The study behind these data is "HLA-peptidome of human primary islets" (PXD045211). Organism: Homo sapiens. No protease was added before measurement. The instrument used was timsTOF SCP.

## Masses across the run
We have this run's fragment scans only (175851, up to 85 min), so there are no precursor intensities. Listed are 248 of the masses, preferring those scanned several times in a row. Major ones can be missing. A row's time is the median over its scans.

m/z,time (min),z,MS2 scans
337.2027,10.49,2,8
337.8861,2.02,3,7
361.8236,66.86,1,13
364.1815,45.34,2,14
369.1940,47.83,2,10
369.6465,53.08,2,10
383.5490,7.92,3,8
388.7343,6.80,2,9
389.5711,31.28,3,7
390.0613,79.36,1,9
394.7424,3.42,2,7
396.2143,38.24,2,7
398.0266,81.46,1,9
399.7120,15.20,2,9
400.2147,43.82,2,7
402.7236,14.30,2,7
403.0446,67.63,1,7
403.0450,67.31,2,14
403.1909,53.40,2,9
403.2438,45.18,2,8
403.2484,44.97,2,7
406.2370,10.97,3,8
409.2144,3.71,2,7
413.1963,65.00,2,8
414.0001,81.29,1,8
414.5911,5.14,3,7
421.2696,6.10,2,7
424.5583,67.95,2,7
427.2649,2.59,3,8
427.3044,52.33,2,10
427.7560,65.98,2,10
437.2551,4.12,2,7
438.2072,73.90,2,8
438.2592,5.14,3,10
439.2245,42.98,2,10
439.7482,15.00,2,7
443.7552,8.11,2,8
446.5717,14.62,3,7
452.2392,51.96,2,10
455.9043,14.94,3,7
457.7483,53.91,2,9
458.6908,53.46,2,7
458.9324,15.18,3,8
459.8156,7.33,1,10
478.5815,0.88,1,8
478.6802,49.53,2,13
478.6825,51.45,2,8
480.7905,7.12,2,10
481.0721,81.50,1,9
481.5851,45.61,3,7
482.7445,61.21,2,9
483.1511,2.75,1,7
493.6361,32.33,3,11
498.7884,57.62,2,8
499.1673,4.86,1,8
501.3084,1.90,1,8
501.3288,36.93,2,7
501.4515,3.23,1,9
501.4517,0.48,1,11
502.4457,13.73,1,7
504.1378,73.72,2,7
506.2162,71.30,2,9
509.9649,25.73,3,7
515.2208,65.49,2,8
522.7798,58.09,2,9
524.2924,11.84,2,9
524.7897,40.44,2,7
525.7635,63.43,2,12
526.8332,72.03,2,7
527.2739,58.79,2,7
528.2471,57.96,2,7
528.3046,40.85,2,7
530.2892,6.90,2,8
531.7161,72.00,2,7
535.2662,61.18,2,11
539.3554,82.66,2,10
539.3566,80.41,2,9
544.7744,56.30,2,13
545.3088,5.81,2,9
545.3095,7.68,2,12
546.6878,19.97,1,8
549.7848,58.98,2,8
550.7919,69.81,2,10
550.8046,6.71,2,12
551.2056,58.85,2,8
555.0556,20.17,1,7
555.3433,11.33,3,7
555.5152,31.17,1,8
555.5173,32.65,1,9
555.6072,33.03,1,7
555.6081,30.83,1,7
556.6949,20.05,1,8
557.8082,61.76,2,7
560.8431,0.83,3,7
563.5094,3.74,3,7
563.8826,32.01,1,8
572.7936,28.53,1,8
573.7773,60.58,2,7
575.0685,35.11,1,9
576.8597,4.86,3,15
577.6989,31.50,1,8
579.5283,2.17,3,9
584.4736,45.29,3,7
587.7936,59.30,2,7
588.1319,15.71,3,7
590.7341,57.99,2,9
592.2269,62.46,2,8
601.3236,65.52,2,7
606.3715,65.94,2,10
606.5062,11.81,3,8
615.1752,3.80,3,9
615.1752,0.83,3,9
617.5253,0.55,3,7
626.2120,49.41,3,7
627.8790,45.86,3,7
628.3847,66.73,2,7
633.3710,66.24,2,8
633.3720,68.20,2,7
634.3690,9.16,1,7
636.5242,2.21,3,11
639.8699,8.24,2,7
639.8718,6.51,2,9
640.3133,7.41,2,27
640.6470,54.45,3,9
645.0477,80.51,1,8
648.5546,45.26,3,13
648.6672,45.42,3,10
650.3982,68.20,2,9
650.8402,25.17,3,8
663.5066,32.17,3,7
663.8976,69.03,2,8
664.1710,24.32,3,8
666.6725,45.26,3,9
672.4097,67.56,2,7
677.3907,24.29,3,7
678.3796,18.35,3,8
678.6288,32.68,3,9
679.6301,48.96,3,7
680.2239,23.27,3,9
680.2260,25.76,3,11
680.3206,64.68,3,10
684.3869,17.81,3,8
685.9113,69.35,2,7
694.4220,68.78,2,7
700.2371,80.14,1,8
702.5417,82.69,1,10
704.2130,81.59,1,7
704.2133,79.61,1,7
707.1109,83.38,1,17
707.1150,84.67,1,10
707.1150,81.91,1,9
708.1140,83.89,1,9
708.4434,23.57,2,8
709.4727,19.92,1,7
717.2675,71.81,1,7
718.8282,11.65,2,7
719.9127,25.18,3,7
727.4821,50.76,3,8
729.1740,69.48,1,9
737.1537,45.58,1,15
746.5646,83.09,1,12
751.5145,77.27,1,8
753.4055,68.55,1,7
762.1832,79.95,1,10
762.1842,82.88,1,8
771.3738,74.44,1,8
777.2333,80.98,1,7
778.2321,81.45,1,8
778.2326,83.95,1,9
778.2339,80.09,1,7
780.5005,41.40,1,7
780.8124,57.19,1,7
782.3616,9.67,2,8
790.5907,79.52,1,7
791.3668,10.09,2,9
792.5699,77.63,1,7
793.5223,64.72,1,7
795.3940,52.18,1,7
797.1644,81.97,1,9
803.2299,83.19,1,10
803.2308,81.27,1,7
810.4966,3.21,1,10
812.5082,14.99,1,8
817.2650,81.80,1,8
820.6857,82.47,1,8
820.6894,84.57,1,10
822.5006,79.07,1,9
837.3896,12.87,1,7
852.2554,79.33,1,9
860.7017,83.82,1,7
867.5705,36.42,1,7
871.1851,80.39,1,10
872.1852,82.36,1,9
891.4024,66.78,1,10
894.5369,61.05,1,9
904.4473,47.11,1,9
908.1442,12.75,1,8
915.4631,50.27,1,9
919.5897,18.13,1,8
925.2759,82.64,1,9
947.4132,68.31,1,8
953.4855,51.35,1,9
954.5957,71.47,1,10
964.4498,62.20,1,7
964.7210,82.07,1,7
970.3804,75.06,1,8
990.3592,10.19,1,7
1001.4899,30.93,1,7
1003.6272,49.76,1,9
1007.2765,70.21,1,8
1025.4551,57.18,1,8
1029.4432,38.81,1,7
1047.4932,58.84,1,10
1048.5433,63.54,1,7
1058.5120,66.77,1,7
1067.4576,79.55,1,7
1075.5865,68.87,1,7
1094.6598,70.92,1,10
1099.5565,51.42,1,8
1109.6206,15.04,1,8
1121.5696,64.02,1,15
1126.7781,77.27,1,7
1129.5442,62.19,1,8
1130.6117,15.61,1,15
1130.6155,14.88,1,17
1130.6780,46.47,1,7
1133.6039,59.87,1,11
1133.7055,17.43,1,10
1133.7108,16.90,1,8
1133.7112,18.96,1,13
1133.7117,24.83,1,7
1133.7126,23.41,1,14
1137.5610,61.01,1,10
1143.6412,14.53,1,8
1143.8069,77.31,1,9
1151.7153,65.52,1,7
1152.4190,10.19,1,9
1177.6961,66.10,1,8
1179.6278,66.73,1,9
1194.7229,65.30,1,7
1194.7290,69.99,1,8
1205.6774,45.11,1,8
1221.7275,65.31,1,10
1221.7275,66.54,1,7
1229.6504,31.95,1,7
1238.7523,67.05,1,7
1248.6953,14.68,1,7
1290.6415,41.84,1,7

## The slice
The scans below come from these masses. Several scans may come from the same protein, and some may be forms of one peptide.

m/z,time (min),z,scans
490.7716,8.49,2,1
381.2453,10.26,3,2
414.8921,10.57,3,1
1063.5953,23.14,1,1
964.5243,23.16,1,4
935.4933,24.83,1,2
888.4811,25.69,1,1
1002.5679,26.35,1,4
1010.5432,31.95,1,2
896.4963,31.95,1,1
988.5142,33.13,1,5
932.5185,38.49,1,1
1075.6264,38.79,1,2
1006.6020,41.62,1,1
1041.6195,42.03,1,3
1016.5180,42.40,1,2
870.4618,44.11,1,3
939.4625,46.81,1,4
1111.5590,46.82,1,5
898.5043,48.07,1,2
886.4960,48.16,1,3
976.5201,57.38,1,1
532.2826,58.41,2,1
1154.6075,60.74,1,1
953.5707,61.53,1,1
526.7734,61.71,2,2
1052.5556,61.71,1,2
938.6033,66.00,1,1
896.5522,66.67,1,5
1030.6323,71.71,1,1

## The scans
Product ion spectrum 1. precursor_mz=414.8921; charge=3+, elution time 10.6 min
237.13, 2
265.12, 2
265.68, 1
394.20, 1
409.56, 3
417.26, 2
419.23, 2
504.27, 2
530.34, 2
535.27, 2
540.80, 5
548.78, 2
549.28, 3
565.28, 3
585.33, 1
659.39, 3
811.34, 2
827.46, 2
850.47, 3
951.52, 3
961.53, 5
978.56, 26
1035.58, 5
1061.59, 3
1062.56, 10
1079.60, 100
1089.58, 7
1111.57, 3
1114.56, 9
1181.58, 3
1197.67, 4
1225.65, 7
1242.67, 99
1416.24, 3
Peak assignments: y3 at 417.26 | y4 at 530.34 | y4²⁺ at 265.68 | y5 at 659.39 | y7 at 978.56 | y8 at 1079.60 | b2 at 265.12 | b8²⁺ at 548.78 | y7-NH3 at 961.53 | y8-H2O at 1061.59 | y8-NH3 at 1062.56 | a2 at 237.13 | precursor at 1242.67 | b8²⁺ M+1 at 549.28
Interpretation: YTYRELRNK [0.99]
From: Lysosome membrane protein 2 (SCARB2, Q14108)

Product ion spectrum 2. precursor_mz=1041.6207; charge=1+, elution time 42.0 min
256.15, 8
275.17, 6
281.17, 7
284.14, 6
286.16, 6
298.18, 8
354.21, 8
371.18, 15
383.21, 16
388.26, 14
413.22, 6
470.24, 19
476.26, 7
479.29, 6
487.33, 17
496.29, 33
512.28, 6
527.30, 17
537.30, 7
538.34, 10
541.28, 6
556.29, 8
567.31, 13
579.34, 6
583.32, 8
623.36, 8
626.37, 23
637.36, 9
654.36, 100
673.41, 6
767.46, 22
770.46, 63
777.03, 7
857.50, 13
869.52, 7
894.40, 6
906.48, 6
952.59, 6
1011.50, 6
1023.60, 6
Peak assignments: y2 at 275.17 | y3 at 388.26 | y4 at 487.33 | y5 at 673.41 | y6 at 770.46 | y7 at 857.50 | b6 at 654.36 | b7 at 767.46 | y8-H2O at 952.59 | a6 at 626.37 | precursor-H2O at 1023.60 | internal PW-CO at 256.15 | internal PW at 284.14 | internal WV at 286.16 | internal LSP at 298.18 | internal SPW at 371.18 | internal PWV at 383.21 | internal SPWV at 470.24 | internal PWVI at 496.29 | internal WVIQ at 527.30
Interpretation: ALSPWVIQK [0.99]
From: Bile salt-activated lipase (CEL, P19835)

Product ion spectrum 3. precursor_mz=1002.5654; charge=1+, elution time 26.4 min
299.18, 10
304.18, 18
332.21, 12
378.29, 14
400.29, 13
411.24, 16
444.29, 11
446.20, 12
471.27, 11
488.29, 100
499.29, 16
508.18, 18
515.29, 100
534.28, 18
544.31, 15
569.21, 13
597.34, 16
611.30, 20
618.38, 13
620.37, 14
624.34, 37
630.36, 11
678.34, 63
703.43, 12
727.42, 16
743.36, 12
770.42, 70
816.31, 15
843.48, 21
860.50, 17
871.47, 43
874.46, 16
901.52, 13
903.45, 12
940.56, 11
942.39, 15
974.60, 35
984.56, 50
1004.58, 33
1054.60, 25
Peak assignments: y5 at 515.29 | y6 at 678.34 | y8 at 874.46 | b4 at 488.29 | b7 at 770.42 | b8 at 871.47 | b4-NH3 at 471.27 | b6-H2O at 624.34 | a8 at 843.48 | precursor-H2O at 984.56 | internal YPGQ at 446.20
Interpretation: KPVYPGQTL [0.99]
From: Peroxisomal multifunctional enzyme type 2 (HSD17B4, P51659)

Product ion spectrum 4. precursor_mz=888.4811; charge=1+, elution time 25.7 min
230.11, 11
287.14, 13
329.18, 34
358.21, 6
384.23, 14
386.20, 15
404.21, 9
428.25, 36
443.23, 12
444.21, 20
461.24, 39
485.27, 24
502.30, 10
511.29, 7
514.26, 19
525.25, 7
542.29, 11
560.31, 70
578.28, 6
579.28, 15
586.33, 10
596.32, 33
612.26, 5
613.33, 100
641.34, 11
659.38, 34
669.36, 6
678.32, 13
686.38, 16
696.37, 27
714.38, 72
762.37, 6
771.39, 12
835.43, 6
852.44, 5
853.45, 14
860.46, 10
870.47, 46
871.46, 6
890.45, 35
Peak assignments: y4 at 404.21 | y5 at 461.24 | y6 at 560.31 | y7 at 659.38 | b2 at 230.11 | b3 at 329.18 | b4 at 428.25 | b5 at 485.27 | b6 at 613.33 | b7 at 714.38 | b8 at 771.39 | y4-H2O at 386.20 | y5-H2O at 443.23 | y5-NH3 at 444.21 | y6-H2O at 542.29 | b7-H2O at 696.37 | a7 at 686.38 | precursor-H2O at 870.47 | precursor-NH3 at 871.46 | internal GQT at 287.14 | internal QVVG at 384.23
Interpretation: TQVVGQTGV [0.99]
From: Transcription elongation factor SPT5 (SUPT5H, O00267)

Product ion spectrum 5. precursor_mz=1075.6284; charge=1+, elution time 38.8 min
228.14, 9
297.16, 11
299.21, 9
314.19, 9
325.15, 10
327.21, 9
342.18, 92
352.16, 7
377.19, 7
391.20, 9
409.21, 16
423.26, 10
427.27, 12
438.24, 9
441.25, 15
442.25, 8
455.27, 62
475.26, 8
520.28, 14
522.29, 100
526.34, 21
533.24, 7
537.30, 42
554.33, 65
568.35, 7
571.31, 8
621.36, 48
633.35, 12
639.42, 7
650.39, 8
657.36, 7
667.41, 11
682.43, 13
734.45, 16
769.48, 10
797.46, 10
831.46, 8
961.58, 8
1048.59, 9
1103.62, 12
Peak assignments: y3 at 409.21 | y4 at 522.29 | y5 at 621.36 | y6 at 734.45 | b2 at 228.14 | b3 at 342.18 | b4 at 455.27 | b5 at 554.33 | b6 at 667.41 | y3-H2O at 391.20 | y7-NH3 at 831.46 | b4-NH3 at 438.24 | b5-NH3 at 537.30 | b6-NH3 at 650.39 | b7-NH3 at 797.46 | a3 at 314.19 | a4 at 427.27 | a5 at 526.34 | a6 at 639.42 | internal NLV at 327.21 | internal NNLV at 441.25 | internal VLFD at 475.26
Interpretation: LNNLVLFDK [0.95]
From: Small ribosomal subunit protein eS25 (RPS25, P62851)

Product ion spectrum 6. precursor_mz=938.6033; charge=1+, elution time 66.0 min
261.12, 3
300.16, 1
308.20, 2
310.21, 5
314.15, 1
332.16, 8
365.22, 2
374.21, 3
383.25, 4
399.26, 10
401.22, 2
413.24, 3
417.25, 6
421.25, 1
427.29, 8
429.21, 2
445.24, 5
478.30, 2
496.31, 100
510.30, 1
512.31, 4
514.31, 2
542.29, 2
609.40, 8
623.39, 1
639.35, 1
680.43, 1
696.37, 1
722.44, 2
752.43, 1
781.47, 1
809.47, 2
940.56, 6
Peak assignments: y4 at 427.29 | b4 at 383.25 | b5 at 512.31 | b7 at 722.44
Interpretation: VLLGEPLVV [0.90]
From: Protein DENND6A (DENND6A, Q8IWF6)

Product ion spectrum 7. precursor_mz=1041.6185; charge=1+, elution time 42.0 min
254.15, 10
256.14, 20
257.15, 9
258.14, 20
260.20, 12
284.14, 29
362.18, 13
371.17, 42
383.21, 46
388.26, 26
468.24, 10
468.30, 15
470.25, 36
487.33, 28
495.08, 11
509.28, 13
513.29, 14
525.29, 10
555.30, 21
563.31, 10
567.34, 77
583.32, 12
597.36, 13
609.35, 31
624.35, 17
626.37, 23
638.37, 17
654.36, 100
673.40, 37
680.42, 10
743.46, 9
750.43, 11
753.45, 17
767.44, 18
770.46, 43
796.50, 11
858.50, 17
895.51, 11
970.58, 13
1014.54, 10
Same precursor as scan 2 and at about the same time. The peaks in common include scan 2's b6, b7, y3, y4, y5 and y6.
Peak assignments: y3 at 388.26 | y4 at 487.33 | y5 at 673.40 | y6 at 770.46 | y8 at 970.58 | b5 at 555.30 | b6 at 654.36 | b7 at 767.44 | b8 at 895.51 | y6-NH3 at 753.45 | a6 at 626.37 | internal SPW at 371.17 | internal PWV at 383.21 | internal SPWV at 470.25 | internal PWVIQ at 624.35
Interpretation: ALSPWVIQK [0.99]
From: Bile salt-activated lipase (CEL, P19835)

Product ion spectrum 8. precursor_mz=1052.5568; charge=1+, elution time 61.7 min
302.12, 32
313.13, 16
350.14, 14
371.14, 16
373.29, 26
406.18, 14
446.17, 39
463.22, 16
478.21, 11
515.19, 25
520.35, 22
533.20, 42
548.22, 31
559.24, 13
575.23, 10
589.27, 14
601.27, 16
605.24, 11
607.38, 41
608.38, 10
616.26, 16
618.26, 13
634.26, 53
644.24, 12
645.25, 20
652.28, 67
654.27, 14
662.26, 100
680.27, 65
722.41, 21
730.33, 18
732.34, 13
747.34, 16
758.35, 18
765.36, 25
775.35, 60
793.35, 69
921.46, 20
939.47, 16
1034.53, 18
Peak assignments: y3 at 373.29 | y4 at 520.35 | y5 at 607.38 | y6 at 722.41 | b4 at 446.17 | b5 at 533.20 | b6 at 680.27 | b7 at 793.35 | b8 at 921.46 | b5-H2O at 515.19 | b6-H2O at 662.26 | b7-H2O at 775.35 | a6 at 652.28 | a7 at 765.36 | precursor-H2O at 1034.53 | internal WD at 302.12 | internal DSF at 350.14 | internal DSFL at 463.22 | y5 M+1 at 608.38
Interpretation: GSWDSFLKI [0.99]
From: Guanine nucleotide-binding protein G(I)/G(S)/G(T) subunit beta-2 (GNB2, P62879) (or a close relative)

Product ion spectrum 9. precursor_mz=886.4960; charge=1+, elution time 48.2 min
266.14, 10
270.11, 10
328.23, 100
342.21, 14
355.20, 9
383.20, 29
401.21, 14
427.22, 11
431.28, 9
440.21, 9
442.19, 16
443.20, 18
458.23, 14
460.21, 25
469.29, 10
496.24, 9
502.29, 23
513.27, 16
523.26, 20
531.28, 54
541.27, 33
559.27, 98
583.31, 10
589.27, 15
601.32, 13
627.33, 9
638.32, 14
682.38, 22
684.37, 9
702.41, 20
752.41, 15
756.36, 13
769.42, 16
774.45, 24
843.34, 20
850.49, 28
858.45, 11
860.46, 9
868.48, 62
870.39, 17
Peak assignments: y3 at 328.23 | y6 at 601.32 | b4 at 401.21 | b5 at 458.23 | b6 at 559.27 | b8 at 769.42 | y6-H2O at 583.31 | y7-H2O at 682.38 | b4-H2O at 383.20 | b5-H2O at 440.21 | b6-H2O at 541.27 | b7-H2O at 638.32 | a6 at 531.28 | precursor-H2O at 868.48
Interpretation: SVVDGTPLV [0.99]
From: Protein O-GlcNAcase (OGA, O60502)

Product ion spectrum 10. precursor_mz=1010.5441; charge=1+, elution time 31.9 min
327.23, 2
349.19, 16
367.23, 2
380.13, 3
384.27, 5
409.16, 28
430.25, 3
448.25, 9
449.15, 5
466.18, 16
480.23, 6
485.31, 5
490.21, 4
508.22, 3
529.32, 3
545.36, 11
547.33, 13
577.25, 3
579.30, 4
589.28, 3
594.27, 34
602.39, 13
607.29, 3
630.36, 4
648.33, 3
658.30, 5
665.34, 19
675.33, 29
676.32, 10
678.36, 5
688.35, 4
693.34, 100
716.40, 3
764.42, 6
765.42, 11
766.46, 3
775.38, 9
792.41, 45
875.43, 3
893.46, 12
Peak assignments: y5 at 545.36 | y6 at 602.39 | b3 at 409.16 | b4 at 466.18 | b5 at 594.27 | b6 at 693.34 | b7 at 792.41 | b8 at 893.46 | b4-NH3 at 449.15 | b5-NH3 at 577.25 | b6-H2O at 675.33 | b6-NH3 at 676.32 | b7-NH3 at 775.38 | a6 at 665.34 | a7 at 764.42 | internal YGK at 349.19 | internal YGKV at 448.25 | internal MYGK at 480.23
Interpretation: NMYGKVVTV [0.99]
From: Transcription elongation factor SPT5 (SUPT5H, O00267)

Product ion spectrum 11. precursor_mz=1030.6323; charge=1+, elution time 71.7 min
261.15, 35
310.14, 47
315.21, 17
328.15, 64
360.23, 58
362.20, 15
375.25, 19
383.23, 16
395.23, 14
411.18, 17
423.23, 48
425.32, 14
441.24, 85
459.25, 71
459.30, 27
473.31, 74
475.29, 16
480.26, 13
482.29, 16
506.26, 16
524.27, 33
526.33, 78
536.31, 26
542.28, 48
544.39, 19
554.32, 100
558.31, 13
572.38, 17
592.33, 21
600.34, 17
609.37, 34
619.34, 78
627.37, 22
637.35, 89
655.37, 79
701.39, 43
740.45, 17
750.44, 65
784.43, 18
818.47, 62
Peak assignments: y3 at 362.20 | y4 at 459.25 | y5 at 558.31 | y7 at 818.47 | b3 at 360.23 | b4 at 473.31 | b5 at 572.38 | y4-H2O at 441.24 | a5 at 544.39 | internal PTE-H2O at 310.14 | internal PTE at 328.15
Interpretation: VLFLVPTEI [0.99]
From: Bile salt-activated lipase (CEL, P19835)

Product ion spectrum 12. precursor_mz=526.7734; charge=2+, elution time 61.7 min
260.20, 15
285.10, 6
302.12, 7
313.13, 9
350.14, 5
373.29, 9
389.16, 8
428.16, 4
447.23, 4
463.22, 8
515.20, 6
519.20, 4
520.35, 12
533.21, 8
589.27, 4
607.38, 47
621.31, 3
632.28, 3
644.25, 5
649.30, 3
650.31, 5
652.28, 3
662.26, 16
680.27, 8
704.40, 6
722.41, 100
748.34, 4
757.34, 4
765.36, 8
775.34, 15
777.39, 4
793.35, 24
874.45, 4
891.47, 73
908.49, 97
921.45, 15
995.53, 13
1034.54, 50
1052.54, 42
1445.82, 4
The same neutral mass as scan 8, at another charge and at about the same time. The peaks in common include that scan's b5, b6, b7, b8, y3, y4, y5 and y6.
Peak assignments: y2 at 260.20 | y3 at 373.29 | y4 at 520.35 | y5 at 607.38 | y6 at 722.41 | y7 at 908.49 | y8 at 995.53 | b5 at 533.21 | b6 at 680.27 | b7 at 793.35 | b8 at 921.45 | y6-H2O at 704.40 | y7-NH3 at 891.47 | b3-H2O at 313.13 | b4-H2O at 428.16 | b5-H2O at 515.20 | b6-H2O at 662.26 | b7-H2O at 775.34 | a6 at 652.28 | a7 at 765.36 | precursor at 1052.54 | internal WD at 302.12 | internal DSF at 350.14 | internal DSFL at 463.22
Interpretation: GSWDSFLKI [0.99]
From: Guanine nucleotide-binding protein G(I)/G(S)/G(T) subunit beta-2 (GNB2, P62879) (or a close relative)

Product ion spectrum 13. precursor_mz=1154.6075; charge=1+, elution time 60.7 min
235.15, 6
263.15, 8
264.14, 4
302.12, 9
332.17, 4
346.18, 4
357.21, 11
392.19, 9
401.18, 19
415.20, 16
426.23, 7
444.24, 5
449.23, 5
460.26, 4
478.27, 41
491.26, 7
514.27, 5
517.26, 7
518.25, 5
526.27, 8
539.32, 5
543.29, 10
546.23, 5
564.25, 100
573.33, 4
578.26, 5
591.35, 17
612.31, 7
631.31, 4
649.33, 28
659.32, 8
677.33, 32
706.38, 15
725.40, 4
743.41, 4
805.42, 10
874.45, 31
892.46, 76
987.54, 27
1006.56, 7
Peak assignments: y4 at 478.27 | y5 at 591.35 | y6 at 706.38 | b3 at 449.23 | b4 at 564.25 | b5 at 677.33 | b6 at 805.42 | b7 at 892.46 | y3-H2O at 332.17 | y4-H2O at 460.26 | b4-H2O at 546.23 | b5-H2O at 659.32 | b7-H2O at 874.45 | b8-H2O at 987.54 | a2 at 235.15 | a5 at 649.33 | internal WD at 302.12 | internal DIK at 357.21 | internal VWD at 401.18 | internal WDI at 415.20 | internal DIKS at 444.24 | internal VWDI at 514.27 | internal WDIK at 543.29
Interpretation: YVWDIKSIM [0.99]
From: Protein O-GlcNAcase (OGA, O60502)

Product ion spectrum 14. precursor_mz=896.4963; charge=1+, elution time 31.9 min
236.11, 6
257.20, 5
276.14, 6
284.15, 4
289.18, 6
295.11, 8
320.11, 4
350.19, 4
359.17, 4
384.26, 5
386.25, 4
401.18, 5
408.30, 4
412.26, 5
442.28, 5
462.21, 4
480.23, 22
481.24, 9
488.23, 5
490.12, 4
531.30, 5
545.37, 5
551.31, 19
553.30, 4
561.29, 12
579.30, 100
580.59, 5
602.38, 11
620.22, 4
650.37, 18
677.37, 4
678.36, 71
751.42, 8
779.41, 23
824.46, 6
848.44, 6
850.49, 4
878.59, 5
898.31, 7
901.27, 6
Relative to scan 10, the neutral mass is about 114.05 Da lighter. Shared peaks include that scan's y5 and y6. Shifted by that mass: scan 10's b3 to 295.11 (b2 here), b5 to 480.23 (b4 here), b6 to 579.30 (b5 here), b7 to 678.36 (b6 here), b8 to 779.41 (b7 here).
Peak assignments: y5 at 545.37 | y6 at 602.38 | b2 at 295.11 | b4 at 480.23 | b5 at 579.30 | b6 at 678.36 | b7 at 779.41 | b5-H2O at 561.29 | a5 at 551.31 | a6 at 650.37 | a7 at 751.42 | internal GKVV at 384.26 | b4 M+1 at 481.24
Interpretation: MYGKVVTV [0.99]
From: Transcription elongation factor SPT5 (SUPT5H, O00267)

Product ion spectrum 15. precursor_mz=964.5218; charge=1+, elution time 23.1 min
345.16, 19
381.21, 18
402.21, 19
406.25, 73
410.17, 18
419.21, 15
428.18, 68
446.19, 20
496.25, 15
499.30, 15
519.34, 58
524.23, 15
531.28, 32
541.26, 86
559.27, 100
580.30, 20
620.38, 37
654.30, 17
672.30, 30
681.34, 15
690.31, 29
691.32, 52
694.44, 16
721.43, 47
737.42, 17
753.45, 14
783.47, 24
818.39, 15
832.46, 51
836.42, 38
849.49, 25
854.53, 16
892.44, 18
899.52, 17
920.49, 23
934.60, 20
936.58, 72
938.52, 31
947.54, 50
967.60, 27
Peak assignments: y3 at 406.25 | y4 at 519.34 | y5 at 620.38 | y6 at 721.43 | y7 at 849.49 | b4 at 446.19 | b5 at 559.27 | b6 at 690.31 | y7-NH3 at 832.46 | b4-H2O at 428.18 | b5-H2O at 541.26 | b6-H2O at 672.30 | a5 at 531.28
Interpretation: DQTTLMKK [0.99]
From: Transformation/transcription domain-associated protein (TRRAP, Q9Y4A5)

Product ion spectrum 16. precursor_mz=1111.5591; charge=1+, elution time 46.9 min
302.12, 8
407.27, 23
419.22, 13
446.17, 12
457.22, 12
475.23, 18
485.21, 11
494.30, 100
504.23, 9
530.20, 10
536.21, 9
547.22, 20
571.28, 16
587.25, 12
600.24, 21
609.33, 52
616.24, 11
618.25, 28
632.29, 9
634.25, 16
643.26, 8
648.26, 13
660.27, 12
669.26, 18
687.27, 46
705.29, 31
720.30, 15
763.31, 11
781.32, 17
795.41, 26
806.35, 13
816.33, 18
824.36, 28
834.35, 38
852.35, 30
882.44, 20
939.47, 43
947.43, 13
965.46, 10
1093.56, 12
Peak assignments: y3 at 407.27 | y4 at 494.30 | y5 at 609.33 | y6 at 795.41 | y7 at 882.44 | y8 at 939.47 | b6 at 618.25 | b7 at 705.29 | b8 at 852.35 | b5-H2O at 485.21 | b6-H2O at 600.24 | b7-H2O at 687.27 | b8-H2O at 834.35 | b9-H2O at 947.43 | a8 at 824.36 | internal WD at 302.12 | internal GSWD at 446.17 | internal WDSF at 536.21
Interpretation: ATGSWDSFLK [0.99]
From: Guanine nucleotide-binding protein G(I)/G(S)/G(T) subunit beta-2 (GNB2, P62879) (or a close relative)

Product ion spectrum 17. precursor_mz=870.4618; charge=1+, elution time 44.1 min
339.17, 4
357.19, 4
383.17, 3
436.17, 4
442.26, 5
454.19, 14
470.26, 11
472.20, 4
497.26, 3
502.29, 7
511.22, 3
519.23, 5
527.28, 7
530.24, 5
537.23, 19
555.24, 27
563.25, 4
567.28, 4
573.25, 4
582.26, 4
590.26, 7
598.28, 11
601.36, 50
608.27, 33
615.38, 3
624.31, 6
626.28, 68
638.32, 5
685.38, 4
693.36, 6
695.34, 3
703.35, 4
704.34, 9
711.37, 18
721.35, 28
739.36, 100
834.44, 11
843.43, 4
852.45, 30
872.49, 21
Peak assignments: y6 at 601.36 | b5 at 454.19 | b6 at 555.24 | b7 at 626.28 | b8 at 739.36 | b6-H2O at 537.23 | b7-H2O at 608.27 | b8-H2O at 721.35 | a7 at 598.28 | a8 at 711.37 | precursor-H2O at 852.45 | internal PSTAI at 470.26
Interpretation: GPDPSTAIL [0.99]
From: Microsomal glutathione S-transferase 1 (MGST1, P10620)

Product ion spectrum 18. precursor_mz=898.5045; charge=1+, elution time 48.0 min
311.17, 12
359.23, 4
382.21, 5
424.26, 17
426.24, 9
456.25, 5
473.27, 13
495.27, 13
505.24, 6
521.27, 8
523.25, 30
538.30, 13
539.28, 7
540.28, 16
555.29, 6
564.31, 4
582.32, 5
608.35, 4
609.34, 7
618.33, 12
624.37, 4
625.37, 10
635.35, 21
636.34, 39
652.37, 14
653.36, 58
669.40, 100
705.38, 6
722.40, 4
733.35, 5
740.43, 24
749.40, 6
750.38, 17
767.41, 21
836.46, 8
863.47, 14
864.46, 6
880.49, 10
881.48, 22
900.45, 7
Peak assignments: y3 at 359.23 | y4 at 473.27 | y6 at 669.40 | y7 at 740.43 | b5 at 426.24 | b6 at 540.28 | b7 at 653.36 | b8 at 767.41 | y4-NH3 at 456.25 | y6-NH3 at 652.37 | b6-NH3 at 523.25 | b7-H2O at 635.35 | b7-NH3 at 636.34 | b8-H2O at 749.40 | b8-NH3 at 750.38 | a7 at 625.37 | precursor-H2O at 880.49 | precursor-NH3 at 881.48 | internal PVN at 311.17 | internal APVN at 382.21 | internal PVNL at 424.26 | internal PVNLN at 538.30
Interpretation: GTAPVNLNI [0.99]
From: Pre-mRNA 3'-end-processing factor FIP1 (FIP1L1, Q6UN15)

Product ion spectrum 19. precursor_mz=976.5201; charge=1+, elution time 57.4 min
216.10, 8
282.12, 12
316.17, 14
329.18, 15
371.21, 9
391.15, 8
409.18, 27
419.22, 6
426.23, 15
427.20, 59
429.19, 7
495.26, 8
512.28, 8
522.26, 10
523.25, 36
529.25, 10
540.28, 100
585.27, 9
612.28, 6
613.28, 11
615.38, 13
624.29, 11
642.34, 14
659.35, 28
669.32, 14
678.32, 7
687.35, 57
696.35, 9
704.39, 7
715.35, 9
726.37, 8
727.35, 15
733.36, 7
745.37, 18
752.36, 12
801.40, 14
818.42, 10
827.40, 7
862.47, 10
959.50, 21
Peak assignments: y8 at 862.47 | b4 at 427.20 | b5 at 540.28 | b6 at 687.35 | y4-H2O at 419.22 | b4-H2O at 409.18 | b5-H2O at 522.26 | b5-NH3 at 523.25 | b6-H2O at 669.32 | b7-H2O at 726.37 | b7-NH3 at 727.35 | b8-H2O at 827.40 | a5 at 512.28 | a6 at 659.35 | precursor-NH3 at 959.50 | internal SQ at 216.10 | internal SQL at 329.18 | internal PSQL at 426.23
Interpretation: NPSQLFGTL [0.99]
From: Transformation/transcription domain-associated protein (TRRAP, Q9Y4A5)

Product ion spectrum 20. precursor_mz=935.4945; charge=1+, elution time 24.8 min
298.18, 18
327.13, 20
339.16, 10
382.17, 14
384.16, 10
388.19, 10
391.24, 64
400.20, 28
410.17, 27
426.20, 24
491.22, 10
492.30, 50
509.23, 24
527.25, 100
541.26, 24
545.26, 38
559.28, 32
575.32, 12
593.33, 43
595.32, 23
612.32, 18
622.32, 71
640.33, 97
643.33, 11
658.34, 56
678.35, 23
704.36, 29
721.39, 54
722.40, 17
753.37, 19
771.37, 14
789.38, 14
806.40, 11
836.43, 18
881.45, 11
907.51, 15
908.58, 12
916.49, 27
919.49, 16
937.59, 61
Peak assignments: y3 at 391.24 | y4 at 492.30 | y5 at 593.33 | y6 at 721.39 | y7 at 836.43 | b5 at 545.26 | b6 at 658.34 | b7 at 789.38 | y5-H2O at 575.32 | y6-NH3 at 704.36 | b4-H2O at 426.20 | b5-H2O at 527.25 | b6-H2O at 640.33 | b7-H2O at 771.37
Interpretation: VDQTTLMK [0.99]
From: Transformation/transcription domain-associated protein (TRRAP, Q9Y4A5)

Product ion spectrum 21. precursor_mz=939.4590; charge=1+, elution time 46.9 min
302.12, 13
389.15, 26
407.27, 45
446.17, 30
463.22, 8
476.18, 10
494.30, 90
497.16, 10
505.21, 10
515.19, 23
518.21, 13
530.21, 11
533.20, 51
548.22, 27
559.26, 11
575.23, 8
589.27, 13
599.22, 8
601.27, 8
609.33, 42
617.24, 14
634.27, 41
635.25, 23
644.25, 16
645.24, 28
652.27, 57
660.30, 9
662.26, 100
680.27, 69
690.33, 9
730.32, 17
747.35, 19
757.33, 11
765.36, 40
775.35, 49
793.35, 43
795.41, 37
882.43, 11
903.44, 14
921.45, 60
Relative to scan 12, this peptide measures about 113.08 Da lighter. Shared peaks include scan 12's b5, b6 and b7. Shifted by that mass: scan 12's y4 to 407.27 (y3 here), y5 to 494.30 (y4 here), y6 to 609.33 (y5 here), y7 to 795.41 (y6 here), y8 to 882.43 (y7 here).
Peak assignments: y3 at 407.27 | y4 at 494.30 | y5 at 609.33 | y6 at 795.41 | y7 at 882.43 | b4 at 446.17 | b5 at 533.20 | b6 at 680.27 | b7 at 793.35 | b5-H2O at 515.19 | b6-H2O at 662.26 | b7-H2O at 775.35 | a5 at 505.21 | a6 at 652.27 | a7 at 765.36 | precursor-H2O at 921.45 | internal WD at 302.12 | internal SWD at 389.15 | internal DSFL at 463.22 | internal SWDS at 476.18
Interpretation: GSWDSFLK [0.99]
From: Guanine nucleotide-binding protein G(I)/G(S)/G(T) subunit beta-2 (GNB2, P62879) (or a close relative)

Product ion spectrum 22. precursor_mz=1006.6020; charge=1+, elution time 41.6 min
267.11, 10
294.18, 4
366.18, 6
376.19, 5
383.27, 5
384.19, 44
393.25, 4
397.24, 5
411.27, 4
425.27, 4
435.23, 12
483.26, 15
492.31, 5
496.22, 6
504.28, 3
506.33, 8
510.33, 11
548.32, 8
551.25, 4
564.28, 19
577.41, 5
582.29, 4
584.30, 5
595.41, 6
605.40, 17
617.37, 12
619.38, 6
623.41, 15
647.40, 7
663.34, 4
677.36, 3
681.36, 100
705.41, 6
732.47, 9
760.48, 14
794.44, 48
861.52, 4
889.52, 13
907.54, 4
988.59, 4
Peak assignments: y3 at 384.19 | y4 at 483.26 | y5 at 584.30 | y6 at 681.36 | y7 at 794.44 | y8 at 907.54 | b6 at 623.41 | b7 at 760.48 | b8 at 889.52 | y3-H2O at 366.18 | y6-H2O at 663.34 | b5-H2O at 506.33 | b6-H2O at 605.40 | a6 at 595.41 | a7 at 732.47 | a8 at 861.52 | precursor-H2O at 988.59 | internal HE at 267.11 | internal ILPT at 425.27 | internal PTVH at 435.23 | internal PTVHE at 564.28
Interpretation: VILPTVHEV [0.99]
From: Protein DENND6A (DENND6A, Q8IWF6)

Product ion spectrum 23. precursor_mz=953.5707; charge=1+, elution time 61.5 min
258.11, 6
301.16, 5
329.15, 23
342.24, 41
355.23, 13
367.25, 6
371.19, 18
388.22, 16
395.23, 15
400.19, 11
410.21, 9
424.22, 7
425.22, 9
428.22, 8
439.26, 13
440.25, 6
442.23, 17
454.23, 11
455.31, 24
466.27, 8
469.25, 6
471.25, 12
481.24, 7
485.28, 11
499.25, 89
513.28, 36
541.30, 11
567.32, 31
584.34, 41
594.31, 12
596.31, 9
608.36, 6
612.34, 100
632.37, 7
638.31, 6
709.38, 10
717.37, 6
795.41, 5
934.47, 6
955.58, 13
Peak assignments: y3 at 342.24 | b4 at 371.19 | b5 at 499.25 | b6 at 612.34 | b5-H2O at 481.24 | a5 at 471.25 | a6 at 584.34 | internal EQ at 258.11 | internal AEQ at 329.15 | internal VAEQ at 428.22 | internal AEQI at 442.23
Interpretation: AVAEQIPLL [0.45]; or ADLAGALPIL [0.40]
More than one peptide fits the precursor and some of the fragments.

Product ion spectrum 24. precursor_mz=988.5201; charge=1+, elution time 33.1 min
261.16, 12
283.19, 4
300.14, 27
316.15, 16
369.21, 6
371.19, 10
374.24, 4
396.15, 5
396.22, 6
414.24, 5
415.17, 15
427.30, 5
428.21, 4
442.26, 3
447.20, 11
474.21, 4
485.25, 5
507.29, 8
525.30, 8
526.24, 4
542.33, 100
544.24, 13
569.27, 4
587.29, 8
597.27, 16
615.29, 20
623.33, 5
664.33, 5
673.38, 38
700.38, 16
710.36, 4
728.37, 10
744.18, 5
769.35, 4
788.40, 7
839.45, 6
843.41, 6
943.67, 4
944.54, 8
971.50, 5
Peak assignments: y2 at 261.16 | y3 at 374.24 | y5 at 542.33 | y6 at 673.38 | y7 at 788.40 | b3 at 316.15 | b4 at 447.20 | b5 at 544.24 | b6 at 615.29 | b7 at 728.37 | y5-NH3 at 525.30 | b5-H2O at 526.24 | b6-H2O at 597.27 | b7-H2O at 710.36 | a6 at 587.29 | a7 at 700.38 | precursor-NH3 at 971.50 | internal MPA at 300.14 | internal PAIN at 396.22 | internal DMPA at 415.17
Interpretation: SIDMPAINK [0.99]
From: Bile salt-activated lipase (CEL, P19835)

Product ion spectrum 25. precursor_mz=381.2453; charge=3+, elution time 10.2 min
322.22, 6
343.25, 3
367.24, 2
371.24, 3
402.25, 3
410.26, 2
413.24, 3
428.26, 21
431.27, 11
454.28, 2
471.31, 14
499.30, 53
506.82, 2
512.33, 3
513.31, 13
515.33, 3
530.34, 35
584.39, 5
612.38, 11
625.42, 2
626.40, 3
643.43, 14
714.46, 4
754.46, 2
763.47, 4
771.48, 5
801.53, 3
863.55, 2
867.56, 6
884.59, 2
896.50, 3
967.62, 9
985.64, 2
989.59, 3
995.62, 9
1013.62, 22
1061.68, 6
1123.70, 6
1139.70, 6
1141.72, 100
Peak assignments: y3 at 431.27 | y4 at 530.34 | y5 at 643.43 | y5²⁺ at 322.22 | y6 at 714.46 | y7 at 771.48 | y8 at 884.59 | y9 at 985.64 | b3 at 371.24 | b4 at 428.26 | b5 at 499.30 | b6 at 612.38 | b8 at 867.56 | b9 at 995.62 | y4-H2O at 512.33 | y4-NH3 at 513.31 | y5-NH3 at 626.40 | y7-NH3 at 754.46 | y9-H2O at 967.62 | b4-H2O at 410.26 | a3 at 343.25 | a5 at 471.31 | a6 at 584.39 | precursor at 1141.72
Interpretation: RTLGAIVRQK [0.99]
From: Peroxisomal multifunctional enzyme type 2 (HSD17B4, P51659)

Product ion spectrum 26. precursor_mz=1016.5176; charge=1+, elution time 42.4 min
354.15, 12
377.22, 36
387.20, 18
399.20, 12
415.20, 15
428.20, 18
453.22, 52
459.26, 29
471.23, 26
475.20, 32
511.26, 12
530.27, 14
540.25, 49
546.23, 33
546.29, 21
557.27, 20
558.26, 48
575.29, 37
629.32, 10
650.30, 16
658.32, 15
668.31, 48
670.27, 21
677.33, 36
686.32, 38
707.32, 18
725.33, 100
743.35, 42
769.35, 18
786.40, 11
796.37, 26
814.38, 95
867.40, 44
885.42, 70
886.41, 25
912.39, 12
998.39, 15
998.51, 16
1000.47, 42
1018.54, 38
Peak assignments: y5 at 459.26 | y6 at 546.29 | y7 at 677.33 | b4 at 471.23 | b5 at 558.26 | b6 at 686.32 | b7 at 743.35 | b8 at 814.38 | b9 at 885.42 | b5-H2O at 540.25 | b6-H2O at 668.31 | b7-H2O at 725.33 | b8-H2O at 796.37 | b9-H2O at 867.40 | a5 at 530.27 | a6 at 658.32 | precursor-H2O at 998.51 | internal PIMSQ at 557.27 | b9 M+1 at 886.41
Interpretation: EPIMSQGAAL [0.99]
From: Protein O-GlcNAcase (OGA, O60502)

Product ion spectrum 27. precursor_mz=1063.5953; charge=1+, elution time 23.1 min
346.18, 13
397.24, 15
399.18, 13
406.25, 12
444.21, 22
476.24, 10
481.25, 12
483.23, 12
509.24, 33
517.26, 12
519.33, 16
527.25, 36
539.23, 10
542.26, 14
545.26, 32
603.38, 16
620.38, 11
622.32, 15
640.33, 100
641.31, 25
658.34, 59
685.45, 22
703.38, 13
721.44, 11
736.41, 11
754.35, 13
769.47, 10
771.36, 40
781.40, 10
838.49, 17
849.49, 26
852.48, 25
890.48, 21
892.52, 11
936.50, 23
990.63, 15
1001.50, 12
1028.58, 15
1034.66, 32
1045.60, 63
Compared with scan 15, this peptide measures about 99.07 Da heavier. The peaks in common include that scan's y3, y4, y5, y6 and y7. Moved by the same mass: that scan's b4 to 545.26 (b5 here), b5 to 658.34 (b6 here).
Peak assignments: y3 at 406.25 | y4 at 519.33 | y5 at 620.38 | y6 at 721.44 | y7 at 849.49 | b4 at 444.21 | b5 at 545.26 | b6 at 658.34 | b5-H2O at 527.25 | b6-H2O at 640.33 | b6-NH3 at 641.31 | b7-H2O at 771.36 | a5 at 517.26 | internal TLM at 346.18
Interpretation: VDQTTLMKK [0.99]
From: Transformation/transcription domain-associated protein (TRRAP, Q9Y4A5)

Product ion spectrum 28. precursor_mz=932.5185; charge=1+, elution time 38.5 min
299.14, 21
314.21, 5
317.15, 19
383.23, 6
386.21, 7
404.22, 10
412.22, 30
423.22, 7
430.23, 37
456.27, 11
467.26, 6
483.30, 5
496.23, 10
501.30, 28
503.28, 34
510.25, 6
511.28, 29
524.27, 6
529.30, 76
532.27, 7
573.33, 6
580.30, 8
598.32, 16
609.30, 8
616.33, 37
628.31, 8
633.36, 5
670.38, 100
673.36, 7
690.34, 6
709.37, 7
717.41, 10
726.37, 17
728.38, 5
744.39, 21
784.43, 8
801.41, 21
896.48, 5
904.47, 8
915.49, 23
Peak assignments: y4 at 404.22 | y5 at 503.28 | y7 at 717.41 | b3 at 317.15 | b4 at 430.23 | b5 at 529.30 | b6 at 616.33 | b7 at 744.39 | b8 at 801.41 | y4-H2O at 386.21 | b4-H2O at 412.22 | b5-H2O at 511.28 | b6-H2O at 598.32 | b7-H2O at 726.37 | a5 at 501.30 | precursor-NH3 at 915.49 | internal TLV at 314.21
Interpretation: SQTLVSQGL [0.99]
From: Transformation/transcription domain-associated protein (TRRAP, Q9Y4A5)

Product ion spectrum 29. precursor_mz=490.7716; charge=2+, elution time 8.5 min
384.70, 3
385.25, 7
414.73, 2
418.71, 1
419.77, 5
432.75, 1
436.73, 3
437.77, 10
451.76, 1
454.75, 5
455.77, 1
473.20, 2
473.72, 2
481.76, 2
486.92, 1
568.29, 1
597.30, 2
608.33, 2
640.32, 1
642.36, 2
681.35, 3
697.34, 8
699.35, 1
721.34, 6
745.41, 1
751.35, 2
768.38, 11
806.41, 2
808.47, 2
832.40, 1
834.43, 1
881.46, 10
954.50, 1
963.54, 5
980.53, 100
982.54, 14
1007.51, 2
Peak assignments: y5 at 640.32 | y6 at 697.34 | y7 at 768.38 | y7²⁺ at 384.70 | y8 at 881.46 | y7-NH3 at 751.35 | precursor-H2O²⁺ at 481.76 | precursor at 980.53
Interpretation: VLAGHDNRV [0.95]
From: Guanine nucleotide-binding protein G(I)/G(S)/G(T) subunit beta-2 (GNB2, P62879) (or a close relative)

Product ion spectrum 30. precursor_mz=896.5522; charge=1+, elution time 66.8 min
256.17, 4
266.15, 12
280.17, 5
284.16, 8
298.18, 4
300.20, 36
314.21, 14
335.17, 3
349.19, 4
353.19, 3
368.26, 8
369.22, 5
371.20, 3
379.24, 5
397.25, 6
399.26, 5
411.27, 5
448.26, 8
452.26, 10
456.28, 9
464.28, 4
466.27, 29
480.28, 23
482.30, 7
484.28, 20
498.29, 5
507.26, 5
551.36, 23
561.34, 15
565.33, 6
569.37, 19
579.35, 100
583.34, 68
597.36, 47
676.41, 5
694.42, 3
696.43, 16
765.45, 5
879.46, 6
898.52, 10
Peak assignments: b3 at 300.20 | b4 at 397.25 | b5 at 484.28 | b6 at 597.36 | b7 at 694.42 | b8 at 765.45 | y5-H2O at 482.30 | b4-H2O at 379.24 | b5-H2O at 466.27 | b6-H2O at 579.35 | b7-H2O at 676.41 | a5 at 456.28 | a6 at 569.37 | internal LPS-H2O at 280.17 | internal LPS at 298.18 | internal SLPA at 369.22 | internal LPSL at 411.27
Interpretation: SVLPSLPAI [0.90]
From: Myopalladin (MYPN, Q86TC9)

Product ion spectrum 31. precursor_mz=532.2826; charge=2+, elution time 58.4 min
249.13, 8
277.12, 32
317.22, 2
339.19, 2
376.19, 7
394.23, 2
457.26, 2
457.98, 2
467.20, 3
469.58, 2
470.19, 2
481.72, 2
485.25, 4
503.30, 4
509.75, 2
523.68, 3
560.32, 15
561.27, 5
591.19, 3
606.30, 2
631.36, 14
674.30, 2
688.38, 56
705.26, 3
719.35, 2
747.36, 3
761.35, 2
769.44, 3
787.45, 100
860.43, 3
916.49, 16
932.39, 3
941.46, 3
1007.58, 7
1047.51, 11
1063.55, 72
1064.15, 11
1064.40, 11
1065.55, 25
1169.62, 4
Peak assignments: y3 at 317.22 | y4 at 503.30 | y5 at 560.32 | y6 at 631.36 | y7 at 688.38 | y8 at 787.45 | y8²⁺ at 394.23 | y9 at 916.49 | b2 at 277.12 | b3 at 376.19 | b6 at 561.27 | b7 at 747.36 | b8 at 860.43 | a2 at 249.13 | a7 at 719.35 | precursor at 1063.55
Interpretation: FEVGAGWIGK [0.99]
From: Peroxisomal multifunctional enzyme type 2 (HSD17B4, P51659)

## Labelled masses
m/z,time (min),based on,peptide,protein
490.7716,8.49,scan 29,VLAGHDNRV,GNB2 (or a close relative)
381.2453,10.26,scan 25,RTLGAIVRQK,HSD17B4
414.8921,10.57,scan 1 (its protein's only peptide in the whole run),YTYRELRNK,SCARB2 (rests on one peptide)
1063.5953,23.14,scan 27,VDQTTLMKK,TRRAP
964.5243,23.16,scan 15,DQTTLMKK,TRRAP
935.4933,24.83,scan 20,VDQTTLMK,TRRAP
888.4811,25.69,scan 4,TQVVGQTGV,SUPT5H
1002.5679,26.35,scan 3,KPVYPGQTL,HSD17B4
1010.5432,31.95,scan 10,NMYGKVVTV,SUPT5H
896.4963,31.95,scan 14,MYGKVVTV,SUPT5H
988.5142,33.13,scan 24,SIDMPAINK,CEL
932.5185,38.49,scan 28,SQTLVSQGL,TRRAP
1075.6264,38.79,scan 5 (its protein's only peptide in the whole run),LNNLVLFDK,RPS25 (rests on one peptide)
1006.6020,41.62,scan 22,VILPTVHEV,DENND6A
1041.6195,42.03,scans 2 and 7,ALSPWVIQK,CEL
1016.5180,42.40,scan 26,EPIMSQGAAL,OGA
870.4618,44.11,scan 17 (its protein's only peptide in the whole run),GPDPSTAIL,MGST1 (rests on one peptide)
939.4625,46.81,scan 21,GSWDSFLK,GNB2 (or a close relative)
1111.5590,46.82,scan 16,ATGSWDSFLK,GNB2 (or a close relative)
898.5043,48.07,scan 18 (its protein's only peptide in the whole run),GTAPVNLNI,FIP1L1 (rests on one peptide)
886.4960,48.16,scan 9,SVVDGTPLV,OGA
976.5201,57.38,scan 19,NPSQLFGTL,TRRAP
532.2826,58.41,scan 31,FEVGAGWIGK,HSD17B4
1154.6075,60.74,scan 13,YVWDIKSIM,OGA
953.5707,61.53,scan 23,AVAEQIPLL (only a guess),-
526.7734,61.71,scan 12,GSWDSFLKI,GNB2 (or a close relative)
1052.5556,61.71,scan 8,GSWDSFLKI,GNB2 (or a close relative)
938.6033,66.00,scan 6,VLLGEPLVV,DENND6A
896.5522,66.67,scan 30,SVLPSLPAI,MYPN
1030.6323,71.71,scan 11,VLFLVPTEI,CEL

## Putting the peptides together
- Scans 2, 7, 11 and 24: 3 peptides of Bile salt-activated lipase (CEL, P19835). These scans cover residues 243-251, 346-354 and 411-419 of its 753 residues.
- Scans 3, 25 and 31: 3 peptides of Peroxisomal multifunctional enzyme type 2 (HSD17B4, P51659). These scans cover residues 237-246, 251-260 and 565-573 of its 736 residues.
- Scans 4, 10 and 14: 3 peptides of Transcription elongation factor SPT5 (SUPT5H, O00267). These scans cover residues 562-570 and 995-1003 of its 1087 residues.
- Scans 6 and 22: 2 peptides of Protein DENND6A (DENND6A, Q8IWF6). These scans cover residues 261-269 and 289-297 of its 608 residues.
- Scans 8, 12, 16, 21 and 29: 4 peptides of Guanine nucleotide-binding protein G(I)/G(S)/G(T) subunit beta-2 (GNB2, P62879). These scans cover residues 307-315 and 328-338 of its 340 residues. Each could also come from a close relative.
- Scans 9, 13 and 26: 3 peptides of Protein O-GlcNAcase (OGA, O60502). These scans cover residues 410-418, 435-444 and 643-651 of its 916 residues.
- Scans 15, 19, 20, 27 and 28: 5 peptides of Transformation/transcription domain-associated protein (TRRAP, Q9Y4A5). These scans cover residues 12-20, 838-846 and 2264-2272 of its 3859 residues.